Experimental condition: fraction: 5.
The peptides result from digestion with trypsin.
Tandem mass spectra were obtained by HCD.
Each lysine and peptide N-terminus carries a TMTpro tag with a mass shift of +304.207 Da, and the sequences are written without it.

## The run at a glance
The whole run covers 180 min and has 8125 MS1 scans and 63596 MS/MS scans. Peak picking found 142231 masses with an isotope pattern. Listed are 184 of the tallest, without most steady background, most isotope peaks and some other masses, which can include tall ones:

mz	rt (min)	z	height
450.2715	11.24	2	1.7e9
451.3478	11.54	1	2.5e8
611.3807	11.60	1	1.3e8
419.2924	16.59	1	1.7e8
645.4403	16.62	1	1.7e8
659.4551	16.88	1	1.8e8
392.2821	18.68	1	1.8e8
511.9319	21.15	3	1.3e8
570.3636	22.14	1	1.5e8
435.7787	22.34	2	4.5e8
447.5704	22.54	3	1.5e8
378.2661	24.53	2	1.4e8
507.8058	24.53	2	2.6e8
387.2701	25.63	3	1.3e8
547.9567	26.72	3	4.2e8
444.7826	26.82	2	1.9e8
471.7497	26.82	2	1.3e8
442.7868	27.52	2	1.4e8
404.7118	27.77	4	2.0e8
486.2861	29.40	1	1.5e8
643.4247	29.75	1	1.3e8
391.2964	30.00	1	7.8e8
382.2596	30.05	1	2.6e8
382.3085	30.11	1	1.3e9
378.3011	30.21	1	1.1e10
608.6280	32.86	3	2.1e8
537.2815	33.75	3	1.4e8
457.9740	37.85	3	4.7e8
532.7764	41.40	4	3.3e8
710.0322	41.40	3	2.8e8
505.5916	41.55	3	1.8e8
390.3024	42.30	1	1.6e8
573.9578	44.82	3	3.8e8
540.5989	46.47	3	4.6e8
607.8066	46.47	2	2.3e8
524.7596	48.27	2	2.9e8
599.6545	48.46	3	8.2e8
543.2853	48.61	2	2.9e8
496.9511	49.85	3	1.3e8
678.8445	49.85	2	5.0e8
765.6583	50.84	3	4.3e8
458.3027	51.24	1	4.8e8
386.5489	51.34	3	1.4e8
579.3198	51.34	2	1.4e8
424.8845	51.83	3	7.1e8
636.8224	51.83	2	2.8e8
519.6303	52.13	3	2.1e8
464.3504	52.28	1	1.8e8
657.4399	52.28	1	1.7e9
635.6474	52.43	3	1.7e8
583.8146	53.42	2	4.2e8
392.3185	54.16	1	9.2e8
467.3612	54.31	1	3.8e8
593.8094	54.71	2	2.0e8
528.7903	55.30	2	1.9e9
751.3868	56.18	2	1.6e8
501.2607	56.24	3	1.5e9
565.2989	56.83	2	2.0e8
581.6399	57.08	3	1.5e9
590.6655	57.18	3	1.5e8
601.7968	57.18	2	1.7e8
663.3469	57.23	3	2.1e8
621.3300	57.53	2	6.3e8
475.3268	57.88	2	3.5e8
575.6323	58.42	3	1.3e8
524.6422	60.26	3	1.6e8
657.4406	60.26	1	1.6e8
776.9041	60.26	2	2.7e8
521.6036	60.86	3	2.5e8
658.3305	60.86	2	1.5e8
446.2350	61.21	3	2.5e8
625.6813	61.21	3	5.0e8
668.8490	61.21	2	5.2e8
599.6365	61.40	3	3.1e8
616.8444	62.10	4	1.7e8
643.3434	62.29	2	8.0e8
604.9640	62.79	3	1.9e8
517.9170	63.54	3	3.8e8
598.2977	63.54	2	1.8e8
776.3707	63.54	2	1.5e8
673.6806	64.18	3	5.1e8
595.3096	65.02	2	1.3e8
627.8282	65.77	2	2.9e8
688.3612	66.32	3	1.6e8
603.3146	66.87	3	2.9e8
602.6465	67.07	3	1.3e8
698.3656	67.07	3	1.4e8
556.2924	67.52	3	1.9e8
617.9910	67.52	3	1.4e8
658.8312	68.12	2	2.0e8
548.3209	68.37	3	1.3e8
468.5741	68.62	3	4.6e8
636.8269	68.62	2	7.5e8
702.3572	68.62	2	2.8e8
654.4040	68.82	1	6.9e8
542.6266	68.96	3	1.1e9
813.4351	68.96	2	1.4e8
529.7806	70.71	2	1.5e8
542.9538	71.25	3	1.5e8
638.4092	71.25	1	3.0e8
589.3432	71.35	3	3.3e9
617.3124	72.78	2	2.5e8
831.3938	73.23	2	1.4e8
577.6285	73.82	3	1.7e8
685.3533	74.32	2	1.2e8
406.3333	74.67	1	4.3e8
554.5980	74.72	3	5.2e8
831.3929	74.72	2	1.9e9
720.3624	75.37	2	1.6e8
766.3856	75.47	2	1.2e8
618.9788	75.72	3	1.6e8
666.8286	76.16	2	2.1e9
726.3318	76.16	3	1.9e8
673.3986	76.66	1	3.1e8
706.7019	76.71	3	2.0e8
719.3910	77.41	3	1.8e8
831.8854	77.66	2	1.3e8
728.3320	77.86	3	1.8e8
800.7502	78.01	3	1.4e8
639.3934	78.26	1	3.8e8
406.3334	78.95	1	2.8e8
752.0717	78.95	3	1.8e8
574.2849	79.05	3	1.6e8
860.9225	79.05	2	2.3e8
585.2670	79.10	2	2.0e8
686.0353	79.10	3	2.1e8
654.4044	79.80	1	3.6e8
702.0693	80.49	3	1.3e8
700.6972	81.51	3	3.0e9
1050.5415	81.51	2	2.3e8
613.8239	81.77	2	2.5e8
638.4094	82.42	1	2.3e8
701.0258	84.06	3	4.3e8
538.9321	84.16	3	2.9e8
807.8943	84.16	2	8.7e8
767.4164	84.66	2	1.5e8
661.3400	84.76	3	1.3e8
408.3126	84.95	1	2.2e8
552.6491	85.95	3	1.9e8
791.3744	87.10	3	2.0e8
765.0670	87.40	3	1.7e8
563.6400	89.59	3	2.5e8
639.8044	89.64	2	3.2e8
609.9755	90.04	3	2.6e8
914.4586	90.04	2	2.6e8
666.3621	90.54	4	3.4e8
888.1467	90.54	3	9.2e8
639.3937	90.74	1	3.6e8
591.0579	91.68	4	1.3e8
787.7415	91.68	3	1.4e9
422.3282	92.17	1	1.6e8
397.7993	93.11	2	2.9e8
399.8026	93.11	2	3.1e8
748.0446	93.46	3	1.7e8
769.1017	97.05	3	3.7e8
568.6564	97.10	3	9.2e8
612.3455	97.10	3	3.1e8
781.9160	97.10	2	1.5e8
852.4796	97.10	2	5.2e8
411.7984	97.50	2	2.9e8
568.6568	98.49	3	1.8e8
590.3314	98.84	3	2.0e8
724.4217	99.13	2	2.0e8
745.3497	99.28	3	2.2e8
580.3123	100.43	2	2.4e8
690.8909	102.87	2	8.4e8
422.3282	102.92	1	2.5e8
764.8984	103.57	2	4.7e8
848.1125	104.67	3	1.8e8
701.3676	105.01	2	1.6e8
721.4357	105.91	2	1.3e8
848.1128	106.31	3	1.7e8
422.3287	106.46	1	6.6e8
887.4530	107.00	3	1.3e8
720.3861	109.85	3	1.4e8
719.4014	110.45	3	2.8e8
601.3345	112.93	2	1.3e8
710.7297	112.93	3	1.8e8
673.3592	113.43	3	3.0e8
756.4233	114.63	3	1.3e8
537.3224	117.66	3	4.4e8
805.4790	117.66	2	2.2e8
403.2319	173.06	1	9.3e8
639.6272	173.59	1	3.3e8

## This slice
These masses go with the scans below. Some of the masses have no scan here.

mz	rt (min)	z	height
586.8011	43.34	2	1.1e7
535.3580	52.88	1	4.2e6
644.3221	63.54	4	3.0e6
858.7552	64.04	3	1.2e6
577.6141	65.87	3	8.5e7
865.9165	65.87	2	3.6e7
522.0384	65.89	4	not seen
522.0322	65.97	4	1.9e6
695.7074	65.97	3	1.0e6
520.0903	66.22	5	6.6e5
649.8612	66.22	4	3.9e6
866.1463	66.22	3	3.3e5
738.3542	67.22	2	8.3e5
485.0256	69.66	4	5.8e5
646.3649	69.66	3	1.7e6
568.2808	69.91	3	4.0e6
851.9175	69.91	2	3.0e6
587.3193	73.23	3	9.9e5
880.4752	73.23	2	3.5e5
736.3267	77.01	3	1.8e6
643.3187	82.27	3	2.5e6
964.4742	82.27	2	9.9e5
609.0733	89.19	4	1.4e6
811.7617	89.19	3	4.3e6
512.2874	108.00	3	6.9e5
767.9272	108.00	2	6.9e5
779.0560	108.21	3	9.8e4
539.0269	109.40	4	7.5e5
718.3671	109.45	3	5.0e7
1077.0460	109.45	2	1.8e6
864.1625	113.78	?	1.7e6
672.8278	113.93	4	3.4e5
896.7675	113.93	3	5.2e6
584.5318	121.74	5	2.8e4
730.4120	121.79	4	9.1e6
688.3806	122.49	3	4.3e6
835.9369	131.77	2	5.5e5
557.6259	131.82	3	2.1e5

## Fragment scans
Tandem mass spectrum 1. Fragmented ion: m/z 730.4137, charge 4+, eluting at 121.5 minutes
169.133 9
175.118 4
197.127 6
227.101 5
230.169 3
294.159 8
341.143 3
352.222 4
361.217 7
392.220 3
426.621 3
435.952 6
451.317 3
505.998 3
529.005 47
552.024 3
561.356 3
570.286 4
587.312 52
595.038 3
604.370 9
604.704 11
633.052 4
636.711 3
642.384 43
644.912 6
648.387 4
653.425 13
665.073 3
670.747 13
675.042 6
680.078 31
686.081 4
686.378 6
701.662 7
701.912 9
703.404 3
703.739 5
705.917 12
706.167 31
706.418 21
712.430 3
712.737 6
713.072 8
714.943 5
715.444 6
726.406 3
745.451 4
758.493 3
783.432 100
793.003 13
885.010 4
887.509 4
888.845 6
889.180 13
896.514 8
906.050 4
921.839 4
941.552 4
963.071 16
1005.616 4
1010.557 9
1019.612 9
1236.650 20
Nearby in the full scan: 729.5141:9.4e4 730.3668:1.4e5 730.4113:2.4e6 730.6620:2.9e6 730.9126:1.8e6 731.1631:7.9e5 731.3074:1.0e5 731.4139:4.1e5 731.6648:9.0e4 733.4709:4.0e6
Annotation: y(1) at 175.12 | y(3) at 361.22 | y(5) at 587.31 | y(5)++ at 294.16 | y(6) at 686.38 | y(7) at 783.43 | y(7)++ at 392.22 | y(8) at 896.51 | y(9) at 1010.56 | y(11) at 1236.65 | b(3)++ at 352.22 | b(6)++ at 653.43 | b(6)+++ at 435.95 | b(8)++ at 758.49 | b(8)+++ at 506.00 | b(12)+++ at 675.04 | b(13)+++ at 712.74 | y(5)-NH3 at 570.29 | b(6)-NH3++ at 644.91 | b(9)-H3PO4++ at 793.00 | b(11)-H3PO4++ at 906.05 | b(12)-H3PO4++ at 963.07 | b(13)-H3PO4++ at 1019.61 | precursor-H3PO4++++ at 705.92 | int. PV-CO at 169.13 | int. PV at 197.13 | int. PE at 227.10 | int. PEN at 341.14 | precursor-H3PO4++++ isotope at 706.17 | precursor-H3PO4++++ 2nd isotope at 706.42 | b(13)+++ isotope at 713.07
Best candidate: RLEGLKPLS(ph)PENLPVPEVSR (confidence 0.98)

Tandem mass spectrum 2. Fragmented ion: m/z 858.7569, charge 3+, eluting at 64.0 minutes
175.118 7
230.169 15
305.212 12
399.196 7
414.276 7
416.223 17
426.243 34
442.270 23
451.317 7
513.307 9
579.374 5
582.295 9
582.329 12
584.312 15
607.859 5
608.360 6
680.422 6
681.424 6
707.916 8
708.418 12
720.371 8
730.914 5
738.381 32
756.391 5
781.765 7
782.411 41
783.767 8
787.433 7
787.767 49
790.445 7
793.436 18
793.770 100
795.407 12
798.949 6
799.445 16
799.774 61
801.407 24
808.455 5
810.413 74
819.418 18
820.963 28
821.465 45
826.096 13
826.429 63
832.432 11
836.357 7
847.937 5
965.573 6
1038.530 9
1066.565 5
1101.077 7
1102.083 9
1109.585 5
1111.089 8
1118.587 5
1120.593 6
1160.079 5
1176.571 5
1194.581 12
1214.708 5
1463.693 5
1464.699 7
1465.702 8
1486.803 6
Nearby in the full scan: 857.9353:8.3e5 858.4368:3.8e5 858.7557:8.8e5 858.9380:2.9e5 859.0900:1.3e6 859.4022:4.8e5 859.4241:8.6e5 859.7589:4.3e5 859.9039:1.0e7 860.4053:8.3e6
Annotation: y(1) at 175.12 | y(4) at 416.22 | y(6) at 584.31 | y(8) at 782.41 | y(9) at 1214.71 | y(9)++ at 607.86 | y(11)++ at 707.92 | y(13)++ at 820.96 | b(1) at 442.27 | b(2) at 513.31 | y(4)-NH3 at 399.20 | b(3)-H3PO4 at 582.33 | b(5)-H3PO4 at 836.36 | b(10)-H3PO4++ at 847.94 | a(1) at 414.28 | precursor-H3PO4+++ at 826.10 | tag ion at 305.21 | y(9)++ isotope at 608.36 | y(11)++ isotope at 708.42 | y(13)++ isotope at 821.47
Best candidate: HAS(ph)SS(ph)PESLKPTPAPGSR (confidence 0.55) or HASS(ph)S(ph)PESLKPTPAPGSR (confidence 0.25) or HAS(ph)S(ph)SPESLKPTPAPGSR (confidence 0.15)
Localization is not certain.

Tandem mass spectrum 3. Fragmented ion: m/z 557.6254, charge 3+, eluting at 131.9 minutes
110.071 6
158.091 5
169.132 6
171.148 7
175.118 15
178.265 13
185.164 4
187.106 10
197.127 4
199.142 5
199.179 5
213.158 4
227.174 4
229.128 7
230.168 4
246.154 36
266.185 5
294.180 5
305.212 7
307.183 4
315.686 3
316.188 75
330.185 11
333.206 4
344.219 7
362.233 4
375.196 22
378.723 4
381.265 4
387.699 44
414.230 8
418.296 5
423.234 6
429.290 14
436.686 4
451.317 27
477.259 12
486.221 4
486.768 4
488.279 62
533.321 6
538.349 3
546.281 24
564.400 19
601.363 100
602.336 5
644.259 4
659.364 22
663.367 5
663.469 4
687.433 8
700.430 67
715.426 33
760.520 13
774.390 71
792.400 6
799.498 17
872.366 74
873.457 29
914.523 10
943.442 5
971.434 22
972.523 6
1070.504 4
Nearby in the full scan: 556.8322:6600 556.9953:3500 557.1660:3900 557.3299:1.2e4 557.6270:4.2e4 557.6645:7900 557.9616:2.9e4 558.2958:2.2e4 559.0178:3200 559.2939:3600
Annotation: y(1) at 175.12 | y(2) at 246.15 | y(3) at 375.20 | y(4) at 488.28 | y(5) at 601.36 | y(6) at 700.43 | y(7) at 799.50 | y(8) at 914.52 | b(1) at 362.23 | b(2) at 477.26 | b(3) at 644.26 | b(5) at 872.37 | b(6) at 971.43 | b(7) at 1070.50 | y(1)-NH3 at 158.09 | y(2)-NH3 at 229.13 | b(3)-H3PO4 at 546.28 | b(4)-H3PO4 at 659.36 | b(5)-H3PO4 at 774.39 | b(6)-H3PO4 at 873.46 | b(7)-H3PO4 at 972.52 | a(6) at 943.44 | int. VV-CO at 171.15 | int. VL-CO at 185.16 | int. VV at 199.14 | int. LL-CO at 199.18 | int. VL at 213.16 | int. LL at 227.17 | tag ion at 305.21
Best candidate: GDS(ph)LDVVLLEAR (confidence 0.99)

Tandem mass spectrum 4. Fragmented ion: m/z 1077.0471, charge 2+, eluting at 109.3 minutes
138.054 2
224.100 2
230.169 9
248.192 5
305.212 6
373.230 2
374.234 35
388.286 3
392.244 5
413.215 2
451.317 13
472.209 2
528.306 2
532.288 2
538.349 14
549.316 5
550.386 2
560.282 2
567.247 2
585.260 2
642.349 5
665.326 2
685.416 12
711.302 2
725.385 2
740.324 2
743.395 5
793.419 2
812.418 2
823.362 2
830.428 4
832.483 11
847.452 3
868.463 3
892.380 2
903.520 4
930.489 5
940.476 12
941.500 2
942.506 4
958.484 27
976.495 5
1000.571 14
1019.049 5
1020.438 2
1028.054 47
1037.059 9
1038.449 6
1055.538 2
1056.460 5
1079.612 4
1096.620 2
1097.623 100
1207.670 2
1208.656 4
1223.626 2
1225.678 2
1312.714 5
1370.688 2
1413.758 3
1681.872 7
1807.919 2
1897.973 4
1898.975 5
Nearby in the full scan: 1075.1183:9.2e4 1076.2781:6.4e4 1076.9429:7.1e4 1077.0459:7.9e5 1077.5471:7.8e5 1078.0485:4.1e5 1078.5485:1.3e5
Annotation: y(1) at 451.32 | y(2) at 538.35 | y(3) at 685.42 | y(4) at 832.48 | y(5) at 903.52 | y(6) at 1000.57 | y(7) at 1097.62 | y(7)++ at 549.32 | y(8) at 1225.68 | y(9) at 1312.71 | y(10) at 1413.76 | y(13) at 1681.87 | b(1) at 472.21 | b(4) at 740.32 | b(7) at 1056.46 | y(7)-H2O at 1079.61 | y(8)-H2O at 1207.67 | y(8)-NH3 at 1208.66 | b(3)-H3PO4 at 528.31 | b(4)-H3PO4 at 642.35 | b(5)-H3PO4 at 743.40 | b(5)-H2O at 823.36 | b(6)-H3PO4 at 830.43 | b(7)-H3PO4 at 958.48 | b(7)-H2O at 1038.45 | b(8)-H3PO4 at 1055.54 | b(10)-H3PO4 at 1223.63 | b(11)-H3PO4 at 1370.69 | precursor-H3PO4++ at 1028.05 | int. PPAF at 413.22 | int. PPAFF at 560.28 | int. PGNTSQ at 585.26 | tag ion at 305.21
Best candidate: S(ph)PGNTSQPPAFFSK (confidence 0.99)

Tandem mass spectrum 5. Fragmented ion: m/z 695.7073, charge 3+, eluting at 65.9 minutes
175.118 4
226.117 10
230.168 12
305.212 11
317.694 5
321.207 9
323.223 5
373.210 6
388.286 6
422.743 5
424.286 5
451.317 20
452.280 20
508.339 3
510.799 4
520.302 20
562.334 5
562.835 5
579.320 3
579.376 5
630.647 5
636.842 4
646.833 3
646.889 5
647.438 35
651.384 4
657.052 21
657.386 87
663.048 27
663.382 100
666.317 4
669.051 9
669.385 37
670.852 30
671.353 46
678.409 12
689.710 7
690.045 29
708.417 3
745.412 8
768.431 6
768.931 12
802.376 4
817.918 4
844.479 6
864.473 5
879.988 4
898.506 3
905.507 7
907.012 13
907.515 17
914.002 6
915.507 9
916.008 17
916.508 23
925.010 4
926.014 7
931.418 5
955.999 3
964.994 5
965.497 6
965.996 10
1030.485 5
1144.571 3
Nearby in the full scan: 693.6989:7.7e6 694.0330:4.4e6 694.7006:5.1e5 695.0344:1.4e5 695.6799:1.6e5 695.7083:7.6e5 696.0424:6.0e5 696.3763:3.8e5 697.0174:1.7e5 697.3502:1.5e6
Annotation: y(1) at 451.32 | y(3) at 647.44 | b(1) at 452.28 | b(5) at 864.47 | b(7)++ at 579.32 | y(7)-H3PO4++ at 562.33 | y(11)-H3PO4++ at 768.43 | b(9)-H3PO4++ at 670.85 | a(1) at 424.29 | precursor-H3PO4+++ at 663.05 | tag ion at 305.21 | y(7)-H3PO4++ isotope at 562.84 | b(9)-H3PO4++ isotope at 671.35
Best candidate: FPVSEHRNS(ph)PVK (confidence 0.70) or none of these (confidence 0.30)

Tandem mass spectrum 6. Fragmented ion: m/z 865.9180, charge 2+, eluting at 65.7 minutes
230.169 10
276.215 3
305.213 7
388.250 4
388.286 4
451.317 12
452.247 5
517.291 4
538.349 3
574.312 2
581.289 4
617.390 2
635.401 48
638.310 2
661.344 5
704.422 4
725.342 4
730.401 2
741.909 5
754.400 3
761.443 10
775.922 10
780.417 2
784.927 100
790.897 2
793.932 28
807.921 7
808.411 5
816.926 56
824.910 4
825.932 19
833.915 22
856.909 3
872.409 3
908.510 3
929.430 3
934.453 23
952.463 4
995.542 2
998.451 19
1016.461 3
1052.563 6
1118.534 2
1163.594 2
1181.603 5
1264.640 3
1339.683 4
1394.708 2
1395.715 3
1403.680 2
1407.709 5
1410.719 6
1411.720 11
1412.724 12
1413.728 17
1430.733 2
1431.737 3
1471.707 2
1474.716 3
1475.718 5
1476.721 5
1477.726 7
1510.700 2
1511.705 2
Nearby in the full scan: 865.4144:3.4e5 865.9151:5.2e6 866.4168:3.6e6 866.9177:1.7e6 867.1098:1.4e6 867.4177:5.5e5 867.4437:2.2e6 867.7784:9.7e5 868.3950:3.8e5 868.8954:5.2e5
Annotation: y(1) at 451.32 | y(2) at 538.35 | y(3) at 635.40 | b(1) at 452.25 | b(2) at 581.29 | b(3) at 638.31 | b(4) at 725.34 | b(5) at 872.41 | b(6) at 929.43 | y(3)-H2O at 617.39 | y(4)-H3PO4 at 704.42 | y(5)-H3PO4 at 761.44 | y(6)-H3PO4 at 908.51 | y(7)-H3PO4 at 995.54 | y(8)-H3PO4 at 1052.56 | y(9)-H3PO4 at 1181.60 | b(2)-CH4SO at 517.29 | b(3)-CH4SO at 574.31 | b(4)-CH4SO at 661.34 | b(5)-CH4SO at 808.41 | b(7)-H3PO4 at 998.45 | precursor-H3PO4++ at 816.93 | precursor-CH4SO++ at 833.92 | precursor-H2O++ at 856.91 | tag ion at 305.21
Best candidate: M(ox)EGSFGS(ph)PSK (confidence 0.99)

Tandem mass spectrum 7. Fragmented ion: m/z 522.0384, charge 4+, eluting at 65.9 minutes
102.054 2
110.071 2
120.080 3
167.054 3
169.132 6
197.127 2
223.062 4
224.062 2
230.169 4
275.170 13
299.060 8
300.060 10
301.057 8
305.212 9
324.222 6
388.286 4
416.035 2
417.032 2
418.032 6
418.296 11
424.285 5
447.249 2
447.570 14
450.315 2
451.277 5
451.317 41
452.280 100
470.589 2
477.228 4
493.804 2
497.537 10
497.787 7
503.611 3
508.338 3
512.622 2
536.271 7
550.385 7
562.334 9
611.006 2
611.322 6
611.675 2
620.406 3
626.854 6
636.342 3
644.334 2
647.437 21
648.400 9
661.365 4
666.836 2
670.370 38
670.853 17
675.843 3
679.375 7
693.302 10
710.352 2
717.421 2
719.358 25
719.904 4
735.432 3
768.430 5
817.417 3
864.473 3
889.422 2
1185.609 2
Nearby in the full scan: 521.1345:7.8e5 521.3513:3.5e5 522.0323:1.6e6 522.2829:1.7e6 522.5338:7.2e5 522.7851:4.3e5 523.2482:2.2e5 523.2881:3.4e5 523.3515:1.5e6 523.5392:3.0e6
Annotation: y(1) at 451.32 | y(2) at 550.39 | y(3) at 647.44 | y(3)++ at 324.22 | y(7)++ at 611.32 | y(8)++ at 675.84 | y(9)++ at 719.36 | y(11)++ at 817.42 | b(1) at 452.28 | b(3) at 648.40 | b(4) at 735.43 | b(5) at 864.47 | b(8)++ at 636.34 | y(6)-H3PO4++ at 493.80 | y(7)-H3PO4++ at 562.33 | y(8)-H3PO4++ at 626.85 | y(8)-H2O++ at 666.84 | y(9)-H3PO4++ at 670.37 | y(9)-H2O++ at 710.35 | y(10)-H3PO4++ at 719.90 | y(11)-H3PO4++ at 768.43 | b(4)-H2O at 717.42 | b(9)-H3PO4++ at 670.85 | a(1) at 424.29 | a(3) at 620.41 | precursor-H3PO4++++ at 497.54 | int. PV-CO at 169.13 | int. PV at 197.13 | immonium E at 102.05 | immonium H at 110.07 | immonium F at 120.08 | tag ion at 305.21 | precursor-H3PO4++++ isotope at 497.79
Best candidate: FPVSEHRNS(ph)PVK (confidence 0.90)

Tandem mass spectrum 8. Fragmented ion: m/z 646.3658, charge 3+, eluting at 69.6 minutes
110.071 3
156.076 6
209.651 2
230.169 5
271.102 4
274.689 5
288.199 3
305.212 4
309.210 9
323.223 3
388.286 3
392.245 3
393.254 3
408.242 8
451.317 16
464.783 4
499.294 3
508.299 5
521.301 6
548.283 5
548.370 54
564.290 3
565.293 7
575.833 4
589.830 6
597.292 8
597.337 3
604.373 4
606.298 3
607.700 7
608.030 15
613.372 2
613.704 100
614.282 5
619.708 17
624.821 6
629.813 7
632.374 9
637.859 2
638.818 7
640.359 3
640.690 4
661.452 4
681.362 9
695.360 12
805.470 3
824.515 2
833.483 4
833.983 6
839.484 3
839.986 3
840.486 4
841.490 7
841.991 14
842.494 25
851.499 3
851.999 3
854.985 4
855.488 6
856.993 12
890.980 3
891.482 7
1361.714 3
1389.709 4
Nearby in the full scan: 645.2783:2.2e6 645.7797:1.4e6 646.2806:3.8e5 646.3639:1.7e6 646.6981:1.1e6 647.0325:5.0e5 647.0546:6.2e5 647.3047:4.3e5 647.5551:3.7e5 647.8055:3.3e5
Annotation: y(1) at 451.32 | y(2) at 548.37 | y(2)++ at 274.69 | y(3) at 661.45 | y(4) at 824.52 | b(2)++ at 309.21 | b(7)++ at 638.82 | b(8) at 1389.71 | b(8)++ at 695.36 | b(4)-H3PO4++ at 408.24 | b(5)-H3PO4++ at 464.78 | b(6)-H3PO4++ at 508.30 | b(6)-H2O++ at 548.28 | b(7)-H3PO4++ at 589.83 | b(7)-H2O++ at 629.81 | a(8) at 1361.71 | precursor-H3PO4+++ at 613.70 | precursor-H2O+++ at 640.36 | precursor-NH3+++ at 640.69 | tag ion at 305.21
Best candidate: RRES(ph)LSYIPK (confidence 0.95)

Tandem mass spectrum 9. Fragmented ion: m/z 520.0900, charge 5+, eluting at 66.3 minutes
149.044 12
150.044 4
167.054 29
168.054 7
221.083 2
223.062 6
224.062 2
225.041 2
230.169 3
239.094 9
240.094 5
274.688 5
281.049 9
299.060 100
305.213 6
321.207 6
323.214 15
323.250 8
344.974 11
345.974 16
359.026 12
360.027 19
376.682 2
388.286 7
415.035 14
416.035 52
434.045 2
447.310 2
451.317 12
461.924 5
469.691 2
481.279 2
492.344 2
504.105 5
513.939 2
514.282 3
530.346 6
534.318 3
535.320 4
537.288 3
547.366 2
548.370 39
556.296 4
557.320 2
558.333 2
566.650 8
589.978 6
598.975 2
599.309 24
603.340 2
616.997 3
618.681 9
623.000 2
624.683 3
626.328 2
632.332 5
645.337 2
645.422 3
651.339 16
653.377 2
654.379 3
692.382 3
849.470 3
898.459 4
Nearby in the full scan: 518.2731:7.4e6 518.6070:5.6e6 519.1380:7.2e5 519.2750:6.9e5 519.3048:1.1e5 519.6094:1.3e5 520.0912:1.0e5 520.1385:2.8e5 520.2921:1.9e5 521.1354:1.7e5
Annotation: y(1) at 451.32 | y(2) at 548.37 | y(2)++ at 274.69 | y(3) at 645.42 | y(3)++ at 323.21 | b(2)++ at 447.31 | b(6)++ at 692.38 | b(6)+++ at 461.92 | b(8)+++ at 537.29 | b(9)+++ at 556.30 | b(10)++ at 898.46 | b(10)+++ at 599.31 | b(11)+++ at 632.33 | b(12)+++ at 651.34 | b(4)-H3PO4++ at 530.35 | b(10)-H3PO4++ at 849.47 | tag ion at 305.21
Best candidate: RKPS(ph)PEPEGEVGPPK (confidence 0.95)

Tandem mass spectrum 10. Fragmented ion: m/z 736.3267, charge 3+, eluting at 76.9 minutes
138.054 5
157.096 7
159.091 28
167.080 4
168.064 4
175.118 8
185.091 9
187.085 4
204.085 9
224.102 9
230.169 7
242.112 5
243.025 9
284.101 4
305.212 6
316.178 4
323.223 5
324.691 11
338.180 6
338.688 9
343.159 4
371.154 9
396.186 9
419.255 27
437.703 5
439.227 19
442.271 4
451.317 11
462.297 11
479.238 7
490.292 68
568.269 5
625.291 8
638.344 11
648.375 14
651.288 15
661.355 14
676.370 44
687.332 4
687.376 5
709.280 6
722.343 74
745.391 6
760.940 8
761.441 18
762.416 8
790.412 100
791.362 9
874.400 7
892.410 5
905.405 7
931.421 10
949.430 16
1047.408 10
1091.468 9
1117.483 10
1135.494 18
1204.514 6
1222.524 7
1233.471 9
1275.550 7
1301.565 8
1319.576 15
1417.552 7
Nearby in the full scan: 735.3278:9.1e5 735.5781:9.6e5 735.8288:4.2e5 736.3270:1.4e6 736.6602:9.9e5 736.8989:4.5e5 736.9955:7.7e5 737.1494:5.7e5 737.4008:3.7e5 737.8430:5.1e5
Annotation: y(1) at 175.12 | y(2) at 338.18 | y(3) at 439.23 | y(4) at 568.27 | y(5) at 625.29 | y(6) at 722.34 | y(9) at 1047.41 | y(11) at 1233.47 | y(13) at 1417.55 | y(13)++ at 709.28 | b(1) at 419.26 | b(2) at 490.29 | b(3) at 676.37 | b(4) at 790.41 | y(7)-H3PO4 at 791.36 | y(7)-H3PO4++ at 396.19 | y(8)-H3PO4 at 892.41 | y(9)-H3PO4 at 949.43 | y(11)-H3PO4 at 1135.49 | y(12)-H3PO4 at 1222.52 | y(13)-H3PO4 at 1319.58 | a(2) at 462.30 | a(3) at 648.38 | a(4) at 762.42 | int. PS-CO at 157.10 | int. PS-H2O at 167.08 | int. PS at 185.09 | int. PSG-H2O at 224.10 | int. PSG at 242.11 | int. PSGE at 371.15 | immonium W at 159.09 | tag ion at 305.21
Best candidate: NAWNPSGEGTS(ph)PGETYR (confidence 0.98)

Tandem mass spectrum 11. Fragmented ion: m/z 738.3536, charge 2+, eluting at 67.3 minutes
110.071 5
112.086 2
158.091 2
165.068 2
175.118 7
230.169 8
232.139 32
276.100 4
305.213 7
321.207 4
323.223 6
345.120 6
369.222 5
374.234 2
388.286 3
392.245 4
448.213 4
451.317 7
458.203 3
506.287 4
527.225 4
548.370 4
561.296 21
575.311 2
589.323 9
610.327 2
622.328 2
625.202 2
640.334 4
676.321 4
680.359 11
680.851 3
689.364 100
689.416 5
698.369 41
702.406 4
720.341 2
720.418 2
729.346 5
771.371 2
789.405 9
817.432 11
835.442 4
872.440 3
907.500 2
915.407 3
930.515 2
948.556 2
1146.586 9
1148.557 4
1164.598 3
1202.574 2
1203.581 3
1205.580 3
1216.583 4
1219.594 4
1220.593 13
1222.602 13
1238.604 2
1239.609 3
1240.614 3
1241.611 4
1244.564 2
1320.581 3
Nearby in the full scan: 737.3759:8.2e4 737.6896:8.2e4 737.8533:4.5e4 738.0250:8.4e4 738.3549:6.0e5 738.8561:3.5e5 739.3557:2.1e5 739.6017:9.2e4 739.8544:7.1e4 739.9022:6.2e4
Annotation: y(1) at 175.12 | y(2) at 232.14 | y(4) at 448.21 | y(5) at 561.30 | y(6) at 676.32 | y(7) at 789.41 | b(1) at 392.25 | b(2) at 506.29 | b(5) at 915.41 | b(8) at 1244.56 | y(1)-NH3 at 158.09 | y(8)-H3PO4 at 872.44 | b(3)-H3PO4 at 589.32 | b(4)-H3PO4 at 702.41 | b(5)-H3PO4 at 817.43 | b(6)-H3PO4 at 930.52 | b(8)-H3PO4 at 1146.59 | precursor-H3PO4++ at 689.36 | precursor-H2O++ at 729.35 | immonium R-NH3 at 112.09 | tag ion at 305.21
Best candidate: SNT(ph)LDITDGR (confidence 0.99)

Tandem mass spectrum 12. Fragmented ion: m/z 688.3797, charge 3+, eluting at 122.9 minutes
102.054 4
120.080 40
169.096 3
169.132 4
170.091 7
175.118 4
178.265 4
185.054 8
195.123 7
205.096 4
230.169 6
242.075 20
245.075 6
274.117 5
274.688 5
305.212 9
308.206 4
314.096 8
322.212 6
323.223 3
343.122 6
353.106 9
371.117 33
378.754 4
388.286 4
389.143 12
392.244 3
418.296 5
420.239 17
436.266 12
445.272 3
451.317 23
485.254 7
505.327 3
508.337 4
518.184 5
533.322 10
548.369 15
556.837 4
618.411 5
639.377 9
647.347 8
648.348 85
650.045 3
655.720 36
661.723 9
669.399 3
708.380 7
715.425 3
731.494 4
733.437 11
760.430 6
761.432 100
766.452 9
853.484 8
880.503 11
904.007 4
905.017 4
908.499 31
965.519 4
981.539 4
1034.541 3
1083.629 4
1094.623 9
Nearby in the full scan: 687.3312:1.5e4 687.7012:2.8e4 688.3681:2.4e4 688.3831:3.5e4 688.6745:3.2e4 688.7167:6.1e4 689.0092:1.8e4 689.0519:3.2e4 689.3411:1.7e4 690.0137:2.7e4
Annotation: y(1) at 175.12 | y(6) at 669.40 | y(7) at 766.45 | y(8) at 853.48 | y(9) at 981.54 | y(10) at 1094.62 | b(5)++ at 485.25 | b(3)-H3PO4++ at 322.21 | b(4)-H3PO4++ at 378.75 | b(5)-H3PO4++ at 436.27 | b(7)-H3PO4++ at 556.84 | precursor-H3PO4+++ at 655.72 | tag ion at 305.21
Best candidate: RLS(ph)LDIQSPPNIGLR (confidence 0.85) or none of these (confidence 0.15)

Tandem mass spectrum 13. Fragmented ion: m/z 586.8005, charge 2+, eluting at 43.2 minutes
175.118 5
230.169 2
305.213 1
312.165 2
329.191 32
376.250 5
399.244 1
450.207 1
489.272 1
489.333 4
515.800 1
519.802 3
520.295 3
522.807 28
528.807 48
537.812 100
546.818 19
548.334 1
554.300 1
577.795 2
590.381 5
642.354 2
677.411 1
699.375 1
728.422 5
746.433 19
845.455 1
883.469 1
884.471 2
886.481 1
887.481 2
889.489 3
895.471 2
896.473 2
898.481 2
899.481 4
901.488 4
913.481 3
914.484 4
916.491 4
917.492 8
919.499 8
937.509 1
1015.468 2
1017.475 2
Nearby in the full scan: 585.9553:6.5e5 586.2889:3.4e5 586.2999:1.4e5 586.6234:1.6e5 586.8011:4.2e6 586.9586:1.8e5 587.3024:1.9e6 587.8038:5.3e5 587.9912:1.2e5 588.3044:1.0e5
Annotation: y(1) at 175.12 | y(3) at 329.19 | b(1) at 376.25 | b(2) at 489.33 | b(3) at 590.38 | b(4) at 677.41 | y(3)-NH3 at 312.17 | y(7)-H3PO4 at 699.38 | b(5)-H3PO4 at 746.43 | precursor-H3PO4++ at 537.81 | precursor-H2O++ at 577.80 | tag ion at 305.21
Best candidate: ALTSS(ph)PGR (confidence 0.99)

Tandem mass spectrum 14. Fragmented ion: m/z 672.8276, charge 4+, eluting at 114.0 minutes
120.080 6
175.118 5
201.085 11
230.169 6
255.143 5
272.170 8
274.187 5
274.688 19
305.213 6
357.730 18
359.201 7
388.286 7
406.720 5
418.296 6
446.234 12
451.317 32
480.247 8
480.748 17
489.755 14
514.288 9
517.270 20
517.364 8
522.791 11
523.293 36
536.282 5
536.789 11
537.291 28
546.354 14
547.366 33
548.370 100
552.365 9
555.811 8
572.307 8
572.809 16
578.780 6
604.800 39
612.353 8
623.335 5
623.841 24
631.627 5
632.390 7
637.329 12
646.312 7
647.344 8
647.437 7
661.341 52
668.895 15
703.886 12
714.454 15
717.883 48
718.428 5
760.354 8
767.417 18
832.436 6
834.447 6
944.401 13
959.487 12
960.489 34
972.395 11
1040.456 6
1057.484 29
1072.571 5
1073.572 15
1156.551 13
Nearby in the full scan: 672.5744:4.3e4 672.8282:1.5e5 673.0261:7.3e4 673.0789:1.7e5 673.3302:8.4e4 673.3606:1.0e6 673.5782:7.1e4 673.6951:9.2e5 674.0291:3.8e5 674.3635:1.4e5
Annotation: y(1) at 175.12 | y(2) at 272.17 | y(3) at 359.20 | y(4) at 446.23 | y(5) at 517.27 | y(6) at 646.31 | y(7) at 760.35 | b(4)++ at 406.72 | b(8)++ at 604.80 | b(9)++ at 661.34 | b(10)++ at 717.88 | b(11)++ at 767.42 | y(2)-NH3 at 255.14 | y(9)-H3PO4 at 944.40 | y(10)-H3PO4 at 1057.48 | y(11)-H3PO4 at 1156.55 | y(11)-H3PO4++ at 578.78 | b(4)-H3PO4 at 714.45 | b(4)-H3PO4++ at 357.73 | b(6)-H2O++ at 489.76 | b(8)-H3PO4++ at 555.81 | b(9)-H3PO4++ at 612.35 | b(10)-H3PO4++ at 668.90 | b(11)-H3PO4++ at 718.43 | int. PSPDII at 623.34 | tag ion at 305.21
Best candidate: GRLT(ph)PSPDIIVLS(ph)DNEASSPR (confidence 0.95)

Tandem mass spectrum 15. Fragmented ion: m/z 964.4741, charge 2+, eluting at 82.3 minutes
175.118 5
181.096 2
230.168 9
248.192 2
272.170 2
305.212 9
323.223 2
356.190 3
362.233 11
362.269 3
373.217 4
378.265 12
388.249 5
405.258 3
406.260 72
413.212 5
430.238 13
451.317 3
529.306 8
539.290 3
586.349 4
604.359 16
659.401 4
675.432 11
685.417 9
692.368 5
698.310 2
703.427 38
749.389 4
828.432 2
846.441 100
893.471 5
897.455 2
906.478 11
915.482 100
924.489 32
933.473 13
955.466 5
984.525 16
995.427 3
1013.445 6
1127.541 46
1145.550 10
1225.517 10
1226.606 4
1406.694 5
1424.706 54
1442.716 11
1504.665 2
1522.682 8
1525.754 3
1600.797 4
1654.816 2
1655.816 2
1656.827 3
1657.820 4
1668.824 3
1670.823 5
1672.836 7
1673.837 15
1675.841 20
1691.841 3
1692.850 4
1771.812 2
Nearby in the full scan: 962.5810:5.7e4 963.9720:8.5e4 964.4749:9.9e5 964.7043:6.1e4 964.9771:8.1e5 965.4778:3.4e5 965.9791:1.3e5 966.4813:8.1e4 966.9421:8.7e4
Annotation: y(1) at 175.12 | y(3) at 373.22 | y(4) at 430.24 | y(5) at 529.31 | y(6) at 692.37 | y(7) at 749.39 | y(8) at 846.44 | y(9) at 1013.45 | y(11) at 1225.52 | y(14) at 1522.68 | b(1) at 406.26 | b(3) at 604.36 | b(4) at 703.43 | y(3)-NH3 at 356.19 | y(4)-NH3 at 413.21 | y(8)-H2O at 828.43 | y(9)-H2O at 995.43 | y(11)-H3PO4 at 1127.54 | y(12)-H3PO4 at 1226.61 | y(14)-H3PO4 at 1424.71 | y(14)-H2O at 1504.67 | b(3)-H2O at 586.35 | b(4)-H2O at 685.42 | b(7)-H3PO4 at 984.53 | a(1) at 378.27 | a(4) at 675.43 | precursor-H3PO4++ at 915.48 | precursor-H2O++ at 955.47 | tag ion at 305.21
Best candidate: TPTVPDS(ph)PGYVGPTR (confidence 0.90)

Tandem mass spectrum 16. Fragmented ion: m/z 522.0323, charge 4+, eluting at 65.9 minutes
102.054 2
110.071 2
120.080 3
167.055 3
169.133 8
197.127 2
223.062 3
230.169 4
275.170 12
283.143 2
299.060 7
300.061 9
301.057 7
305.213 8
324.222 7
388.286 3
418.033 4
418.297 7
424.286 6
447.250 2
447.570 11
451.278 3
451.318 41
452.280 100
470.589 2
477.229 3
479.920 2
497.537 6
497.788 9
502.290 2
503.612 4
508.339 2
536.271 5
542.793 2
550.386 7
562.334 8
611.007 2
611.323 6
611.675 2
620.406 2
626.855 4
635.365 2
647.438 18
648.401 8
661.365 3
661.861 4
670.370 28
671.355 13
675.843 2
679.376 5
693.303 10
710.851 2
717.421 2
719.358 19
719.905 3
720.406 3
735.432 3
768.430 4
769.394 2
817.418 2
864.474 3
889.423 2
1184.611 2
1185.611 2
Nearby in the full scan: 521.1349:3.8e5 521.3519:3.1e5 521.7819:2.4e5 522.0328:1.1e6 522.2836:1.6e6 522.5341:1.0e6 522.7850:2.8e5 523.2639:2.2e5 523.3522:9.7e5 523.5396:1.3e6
The same precursor as scan 7 and at about the same time. Shared peaks include scan 7's y(1), y(2), y(3), y(3)++, y(7)++, y(8)++, y(9)++ and y(11)++.
Annotation: y(1) at 451.32 | y(2) at 550.39 | y(3) at 647.44 | y(3)++ at 324.22 | y(6)++ at 542.79 | y(7)++ at 611.32 | y(8)++ at 675.84 | y(9)++ at 719.36 | y(11)++ at 817.42 | b(1) at 452.28 | b(3) at 648.40 | b(4) at 735.43 | b(5) at 864.47 | y(7)-H3PO4++ at 562.33 | y(8)-H3PO4++ at 626.86 | y(9)-H3PO4++ at 670.37 | y(9)-NH3++ at 710.85 | y(10)-H3PO4++ at 719.91 | y(11)-H3PO4++ at 768.43 | b(4)-H2O at 717.42 | a(1) at 424.29 | a(3) at 620.41 | precursor-H3PO4++++ at 497.54 | int. PV-CO at 169.13 | int. PV at 197.13 | immonium E at 102.05 | immonium H at 110.07 | immonium F at 120.08 | tag ion at 305.21 | precursor-H3PO4++++ isotope at 497.79 | y(10)-H3PO4++ isotope at 720.41
Best candidate: FPVSEHRNS(ph)PVK (confidence 0.95)

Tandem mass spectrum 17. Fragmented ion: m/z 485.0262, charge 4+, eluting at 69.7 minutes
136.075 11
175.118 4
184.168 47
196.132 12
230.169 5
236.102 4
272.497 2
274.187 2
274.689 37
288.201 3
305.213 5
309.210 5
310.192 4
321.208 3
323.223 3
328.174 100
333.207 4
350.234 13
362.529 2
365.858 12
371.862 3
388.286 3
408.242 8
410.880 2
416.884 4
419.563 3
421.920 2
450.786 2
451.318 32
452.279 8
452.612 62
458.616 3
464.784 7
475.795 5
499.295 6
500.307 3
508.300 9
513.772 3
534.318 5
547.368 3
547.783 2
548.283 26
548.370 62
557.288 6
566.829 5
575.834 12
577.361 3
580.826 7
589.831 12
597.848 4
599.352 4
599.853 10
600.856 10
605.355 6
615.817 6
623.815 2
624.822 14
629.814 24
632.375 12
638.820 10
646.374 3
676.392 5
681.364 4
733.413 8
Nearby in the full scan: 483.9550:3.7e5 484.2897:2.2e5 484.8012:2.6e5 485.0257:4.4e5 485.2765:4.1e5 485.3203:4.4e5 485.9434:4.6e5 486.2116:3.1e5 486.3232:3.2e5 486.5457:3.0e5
The same neutral mass as scan 8, in a different charge state and at about the same time. Recurring here: scan 8's b(2)++, b(7)++, y(1), y(2) and y(2)++.
Annotation: y(1) at 451.32 | y(2) at 548.37 | y(2)++ at 274.69 | b(2)++ at 309.21 | b(5)++ at 513.77 | b(6)++ at 557.29 | b(6)+++ at 371.86 | b(7)++ at 638.82 | b(4)-H3PO4++ at 408.24 | b(5)-H3PO4++ at 464.78 | b(6)-H3PO4++ at 508.30 | b(6)-H2O++ at 548.28 | b(7)-H3PO4++ at 589.83 | b(7)-H2O++ at 629.81 | b(8)-H3PO4++ at 646.37 | immonium Y at 136.08 | tag ion at 305.21
Best candidate: RRES(ph)LSYIPK (confidence 0.95)

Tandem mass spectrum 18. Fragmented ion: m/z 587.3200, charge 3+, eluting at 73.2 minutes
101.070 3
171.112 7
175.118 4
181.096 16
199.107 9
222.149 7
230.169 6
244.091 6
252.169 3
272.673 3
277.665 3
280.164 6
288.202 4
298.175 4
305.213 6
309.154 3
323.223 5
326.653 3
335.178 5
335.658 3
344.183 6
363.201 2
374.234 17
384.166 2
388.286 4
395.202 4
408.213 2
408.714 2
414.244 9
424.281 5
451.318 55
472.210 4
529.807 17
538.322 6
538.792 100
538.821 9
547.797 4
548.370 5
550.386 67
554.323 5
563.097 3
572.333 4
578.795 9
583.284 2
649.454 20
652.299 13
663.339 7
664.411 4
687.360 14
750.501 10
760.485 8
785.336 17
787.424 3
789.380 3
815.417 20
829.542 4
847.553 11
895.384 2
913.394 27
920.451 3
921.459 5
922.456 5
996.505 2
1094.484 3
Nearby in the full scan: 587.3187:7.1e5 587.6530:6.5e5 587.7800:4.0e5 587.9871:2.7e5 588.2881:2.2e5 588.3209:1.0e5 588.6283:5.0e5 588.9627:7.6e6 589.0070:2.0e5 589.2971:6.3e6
Annotation: y(1) at 451.32 | y(2) at 550.39 | y(3) at 649.45 | y(4) at 750.50 | y(5) at 847.55 | y(5)++ at 424.28 | b(1) at 472.21 | b(4) at 785.34 | b(5) at 913.39 | y(5)-H2O at 829.54 | b(3)-H3PO4 at 572.33 | b(3)-H2O at 652.30 | b(4)-H3PO4 at 687.36 | b(5)-H3PO4 at 815.42 | b(5)-H2O at 895.38 | int. PT-CO at 171.11 | int. PT-H2O at 181.10 | int. PT at 199.11 | int. DQ at 244.09 | int. PTV-H2O at 280.16 | int. PTV at 298.18 | immonium Q at 101.07 | tag ion at 305.21
Best candidate: S(ph)PTDQPTVVK (confidence 0.99)

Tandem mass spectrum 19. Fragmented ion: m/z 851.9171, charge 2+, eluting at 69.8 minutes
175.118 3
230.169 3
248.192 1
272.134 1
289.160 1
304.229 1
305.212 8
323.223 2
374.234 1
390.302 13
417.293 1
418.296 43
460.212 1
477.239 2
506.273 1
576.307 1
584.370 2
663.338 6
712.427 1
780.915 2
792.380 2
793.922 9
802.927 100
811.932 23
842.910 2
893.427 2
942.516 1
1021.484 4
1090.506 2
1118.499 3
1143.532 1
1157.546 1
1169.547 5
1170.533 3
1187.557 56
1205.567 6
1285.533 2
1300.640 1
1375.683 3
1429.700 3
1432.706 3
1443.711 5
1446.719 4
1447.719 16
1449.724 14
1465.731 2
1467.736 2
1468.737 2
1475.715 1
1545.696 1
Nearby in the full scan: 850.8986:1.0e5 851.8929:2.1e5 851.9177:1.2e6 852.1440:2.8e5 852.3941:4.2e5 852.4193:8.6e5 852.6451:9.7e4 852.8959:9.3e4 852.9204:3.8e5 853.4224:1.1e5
Annotation: y(1) at 175.12 | y(2) at 289.16 | y(4) at 477.24 | y(5) at 576.31 | y(6) at 663.34 | y(7) at 792.38 | y(8) at 893.43 | y(9) at 1021.48 | y(11) at 1285.53 | b(1) at 418.30 | y(2)-NH3 at 272.13 | y(4)-NH3 at 460.21 | y(10)-H3PO4 at 1090.51 | y(11)-H3PO4 at 1187.56 | b(3)-H3PO4 at 584.37 | b(4)-H3PO4 at 712.43 | b(6)-H3PO4 at 942.52 | a(1) at 390.30 | precursor-H3PO4++ at 802.93 | precursor-H2O++ at 842.91 | tag ion at 305.21
Best candidate: LPS(ph)QTESVTSNR (confidence 0.99)

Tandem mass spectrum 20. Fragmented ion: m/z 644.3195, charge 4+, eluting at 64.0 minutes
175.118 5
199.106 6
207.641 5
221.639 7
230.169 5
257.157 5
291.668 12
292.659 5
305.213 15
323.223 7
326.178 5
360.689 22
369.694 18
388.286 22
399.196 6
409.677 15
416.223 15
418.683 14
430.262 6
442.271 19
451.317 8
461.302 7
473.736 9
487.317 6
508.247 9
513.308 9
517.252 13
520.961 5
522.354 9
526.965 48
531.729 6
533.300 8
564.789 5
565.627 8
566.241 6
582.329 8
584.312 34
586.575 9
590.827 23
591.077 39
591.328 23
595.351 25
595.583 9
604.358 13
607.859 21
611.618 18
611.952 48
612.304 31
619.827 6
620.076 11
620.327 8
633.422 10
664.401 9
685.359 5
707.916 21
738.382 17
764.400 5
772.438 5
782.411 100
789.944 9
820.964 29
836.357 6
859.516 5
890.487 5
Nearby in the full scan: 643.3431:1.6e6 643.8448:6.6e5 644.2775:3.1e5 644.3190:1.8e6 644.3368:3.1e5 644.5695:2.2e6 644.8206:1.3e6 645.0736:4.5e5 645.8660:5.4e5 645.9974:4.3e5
Annotation: y(1) at 175.12 | y(4) at 416.22 | y(6) at 584.31 | y(6)++ at 292.66 | y(7) at 685.36 | y(8) at 782.41 | y(9)++ at 607.86 | y(10)++ at 664.40 | y(11)++ at 707.92 | y(12)++ at 772.44 | y(13)++ at 820.96 | b(1) at 442.27 | b(1)++ at 221.64 | b(2) at 513.31 | b(2)++ at 257.16 | y(4)-NH3 at 399.20 | y(8)-H2O at 764.40 | b(3)-H3PO4 at 582.33 | b(3)-H3PO4++ at 291.67 | b(5)-H3PO4 at 836.36 | b(5)-H3PO4++ at 418.68 | b(7)-H3PO4++ at 531.73 | precursor-H3PO4++++ at 619.83 | int. SLK at 633.42 | int. PESLK at 859.52 | tag ion at 305.21 | precursor-H3PO4++++ isotope at 620.08 | precursor-H3PO4++++ 2nd isotope at 620.33
Best candidate: HAS(ph)SS(ph)PESLKPTPAPGSR (confidence 0.80) or HAS(ph)S(ph)SPESLKPTPAPGSR (confidence 0.10)
Localization is not certain.

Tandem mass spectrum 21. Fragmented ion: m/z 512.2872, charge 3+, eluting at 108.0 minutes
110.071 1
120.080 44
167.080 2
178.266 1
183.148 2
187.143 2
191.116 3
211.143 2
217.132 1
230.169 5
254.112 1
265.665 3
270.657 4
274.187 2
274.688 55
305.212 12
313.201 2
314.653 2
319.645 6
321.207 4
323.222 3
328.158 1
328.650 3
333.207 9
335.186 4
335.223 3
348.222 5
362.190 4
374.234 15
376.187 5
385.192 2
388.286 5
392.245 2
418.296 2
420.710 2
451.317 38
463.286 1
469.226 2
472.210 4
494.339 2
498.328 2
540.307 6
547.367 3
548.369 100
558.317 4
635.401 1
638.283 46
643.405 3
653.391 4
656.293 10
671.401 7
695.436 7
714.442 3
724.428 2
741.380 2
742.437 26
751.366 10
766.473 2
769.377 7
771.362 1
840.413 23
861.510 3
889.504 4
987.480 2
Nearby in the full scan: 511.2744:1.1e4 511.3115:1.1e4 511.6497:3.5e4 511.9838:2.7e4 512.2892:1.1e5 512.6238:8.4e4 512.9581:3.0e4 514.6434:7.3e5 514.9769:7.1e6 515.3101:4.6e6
Annotation: y(1) at 451.32 | y(2) at 548.37 | y(2)++ at 274.69 | y(3) at 695.44 | y(3)++ at 348.22 | y(4) at 766.47 | b(1) at 472.21 | b(3) at 656.29 | b(4) at 769.38 | b(5) at 840.41 | b(6) at 987.48 | b(3)-H3PO4 at 558.32 | b(3)-H2O at 638.28 | b(4)-H3PO4 at 671.40 | b(4)-H2O at 751.37 | b(5)-H3PO4 at 742.44 | b(6)-H3PO4 at 889.50 | a(4) at 741.38 | immonium F at 120.08 | tag ion at 305.21
Best candidate: S(ph)PSLAFPK (confidence 0.99)

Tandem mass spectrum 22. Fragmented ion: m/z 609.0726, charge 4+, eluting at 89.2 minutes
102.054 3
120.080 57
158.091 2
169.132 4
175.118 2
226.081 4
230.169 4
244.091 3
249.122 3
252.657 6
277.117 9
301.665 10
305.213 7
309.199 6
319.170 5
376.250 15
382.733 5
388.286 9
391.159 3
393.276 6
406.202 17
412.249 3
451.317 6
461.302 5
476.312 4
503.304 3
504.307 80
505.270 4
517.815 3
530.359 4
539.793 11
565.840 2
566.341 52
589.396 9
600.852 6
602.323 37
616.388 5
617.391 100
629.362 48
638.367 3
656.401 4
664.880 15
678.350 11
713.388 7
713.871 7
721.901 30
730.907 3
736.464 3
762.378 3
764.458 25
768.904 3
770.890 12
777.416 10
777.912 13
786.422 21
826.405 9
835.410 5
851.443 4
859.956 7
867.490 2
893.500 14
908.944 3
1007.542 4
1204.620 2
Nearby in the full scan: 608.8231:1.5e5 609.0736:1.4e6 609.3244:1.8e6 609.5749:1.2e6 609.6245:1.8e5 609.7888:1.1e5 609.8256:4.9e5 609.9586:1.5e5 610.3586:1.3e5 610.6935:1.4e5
Annotation: y(1) at 175.12 | y(3) at 319.17 | y(4) at 406.20 | y(5) at 505.27 | y(6) at 602.32 | y(6)++ at 301.67 | y(7)++ at 517.82 | y(8)++ at 566.34 | y(10)++ at 678.35 | y(11)++ at 713.87 | y(12)++ at 770.89 | y(13)++ at 835.41 | y(14)++ at 908.94 | b(1) at 376.25 | b(2) at 504.31 | b(3) at 617.39 | b(4) at 764.46 | b(5) at 893.50 | b(6) at 1007.54 | y(1)-NH3 at 158.09 | y(9)-H3PO4++ at 600.85 | y(10)-H3PO4++ at 629.36 | y(11)-H3PO4++ at 664.88 | y(12)-H3PO4++ at 721.90 | y(12)-NH3++ at 762.38 | y(13)-H3PO4++ at 786.42 | y(13)-H2O++ at 826.41 | y(14)-H3PO4++ at 859.96 | b(9)-H3PO4 at 1204.62 | b(11)-H3PO4++ at 867.49 | a(2) at 476.31 | a(3) at 589.40 | a(4) at 736.46 | int. EN-H2O at 226.08 | int. EN at 244.09 | int. FE-CO at 249.12 | int. FE at 277.12 | int. FEN at 391.16 | int. PK at 530.36 | immonium E at 102.05 | immonium F at 120.08 | tag ion at 305.21
Best candidate: AQLFENAGS(ph)PKPVSSGR (confidence 0.99)

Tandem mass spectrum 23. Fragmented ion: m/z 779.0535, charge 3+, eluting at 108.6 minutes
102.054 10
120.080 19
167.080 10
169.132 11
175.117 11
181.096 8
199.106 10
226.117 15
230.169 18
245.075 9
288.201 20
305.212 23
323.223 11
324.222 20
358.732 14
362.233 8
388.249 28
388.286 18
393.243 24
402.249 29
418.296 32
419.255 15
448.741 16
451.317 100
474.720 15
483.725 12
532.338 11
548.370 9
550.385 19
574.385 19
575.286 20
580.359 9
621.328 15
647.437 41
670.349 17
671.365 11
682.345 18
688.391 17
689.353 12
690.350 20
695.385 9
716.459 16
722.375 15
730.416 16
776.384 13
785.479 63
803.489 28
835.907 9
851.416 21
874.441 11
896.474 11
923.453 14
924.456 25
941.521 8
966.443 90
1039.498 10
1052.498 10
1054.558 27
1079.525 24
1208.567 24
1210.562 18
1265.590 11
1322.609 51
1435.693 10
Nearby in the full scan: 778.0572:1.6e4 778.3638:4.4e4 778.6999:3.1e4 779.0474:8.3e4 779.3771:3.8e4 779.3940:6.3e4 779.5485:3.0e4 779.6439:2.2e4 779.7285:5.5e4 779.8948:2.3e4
Annotation: y(1) at 451.32 | y(2) at 580.36 | y(3) at 695.39 | y(5) at 924.46 | y(7)++ at 575.29 | b(3) at 682.35 | b(6) at 1039.50 | b(6)-H3PO4 at 941.52 | immonium E at 102.05 | immonium F at 120.08 | tag ion at 305.21
Best candidate: T(ph)PVLEDFPQNDDEK (confidence 0.90)

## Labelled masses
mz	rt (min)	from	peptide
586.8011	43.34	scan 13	ALTSS(ph)PGR
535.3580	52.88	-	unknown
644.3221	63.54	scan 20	HAS(ph)SS(ph)PESLKPTPAPGSR (site uncertain)
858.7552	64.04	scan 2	HAS(ph)SS(ph)PESLKPTPAPGSR (site uncertain)
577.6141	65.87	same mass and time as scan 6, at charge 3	M(ox)EGSFGS(ph)PSK
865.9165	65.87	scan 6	M(ox)EGSFGS(ph)PSK
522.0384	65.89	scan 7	FPVSEHRNS(ph)PVK
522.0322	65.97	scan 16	FPVSEHRNS(ph)PVK
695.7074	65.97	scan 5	FPVSEHRNS(ph)PVK (uncertain)
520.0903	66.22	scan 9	RKPS(ph)PEPEGEVGPPK
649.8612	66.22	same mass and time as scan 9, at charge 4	RKPS(ph)PEPEGEVGPPK
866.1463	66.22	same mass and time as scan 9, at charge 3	RKPS(ph)PEPEGEVGPPK
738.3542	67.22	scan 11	SNT(ph)LDITDGR
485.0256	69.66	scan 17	RRES(ph)LSYIPK
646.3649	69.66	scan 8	RRES(ph)LSYIPK
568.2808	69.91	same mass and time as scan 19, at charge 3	LPS(ph)QTESVTSNR
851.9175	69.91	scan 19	LPS(ph)QTESVTSNR
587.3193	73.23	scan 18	S(ph)PTDQPTVVK
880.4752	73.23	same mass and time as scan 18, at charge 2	S(ph)PTDQPTVVK
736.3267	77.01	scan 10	NAWNPSGEGTS(ph)PGETYR
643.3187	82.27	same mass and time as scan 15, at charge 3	TPTVPDS(ph)PGYVGPTR
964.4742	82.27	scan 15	TPTVPDS(ph)PGYVGPTR
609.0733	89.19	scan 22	AQLFENAGS(ph)PKPVSSGR
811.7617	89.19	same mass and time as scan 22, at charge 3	AQLFENAGS(ph)PKPVSSGR
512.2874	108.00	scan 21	S(ph)PSLAFPK
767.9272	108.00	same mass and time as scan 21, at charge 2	S(ph)PSLAFPK
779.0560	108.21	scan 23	T(ph)PVLEDFPQNDDEK
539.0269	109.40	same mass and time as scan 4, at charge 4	S(ph)PGNTSQPPAFFSK
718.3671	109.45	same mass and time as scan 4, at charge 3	S(ph)PGNTSQPPAFFSK
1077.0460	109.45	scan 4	S(ph)PGNTSQPPAFFSK
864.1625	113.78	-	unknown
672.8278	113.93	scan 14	GRLT(ph)PSPDIIVLS(ph)DNEASSPR
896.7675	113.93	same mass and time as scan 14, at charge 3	GRLT(ph)PSPDIIVLS(ph)DNEASSPR
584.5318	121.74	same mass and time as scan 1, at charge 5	RLEGLKPLS(ph)PENLPVPEVSR
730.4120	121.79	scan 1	RLEGLKPLS(ph)PENLPVPEVSR
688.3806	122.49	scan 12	RLS(ph)LDIQSPPNIGLR
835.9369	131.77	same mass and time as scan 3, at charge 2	GDS(ph)LDVVLLEAR
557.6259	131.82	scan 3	GDS(ph)LDVVLLEAR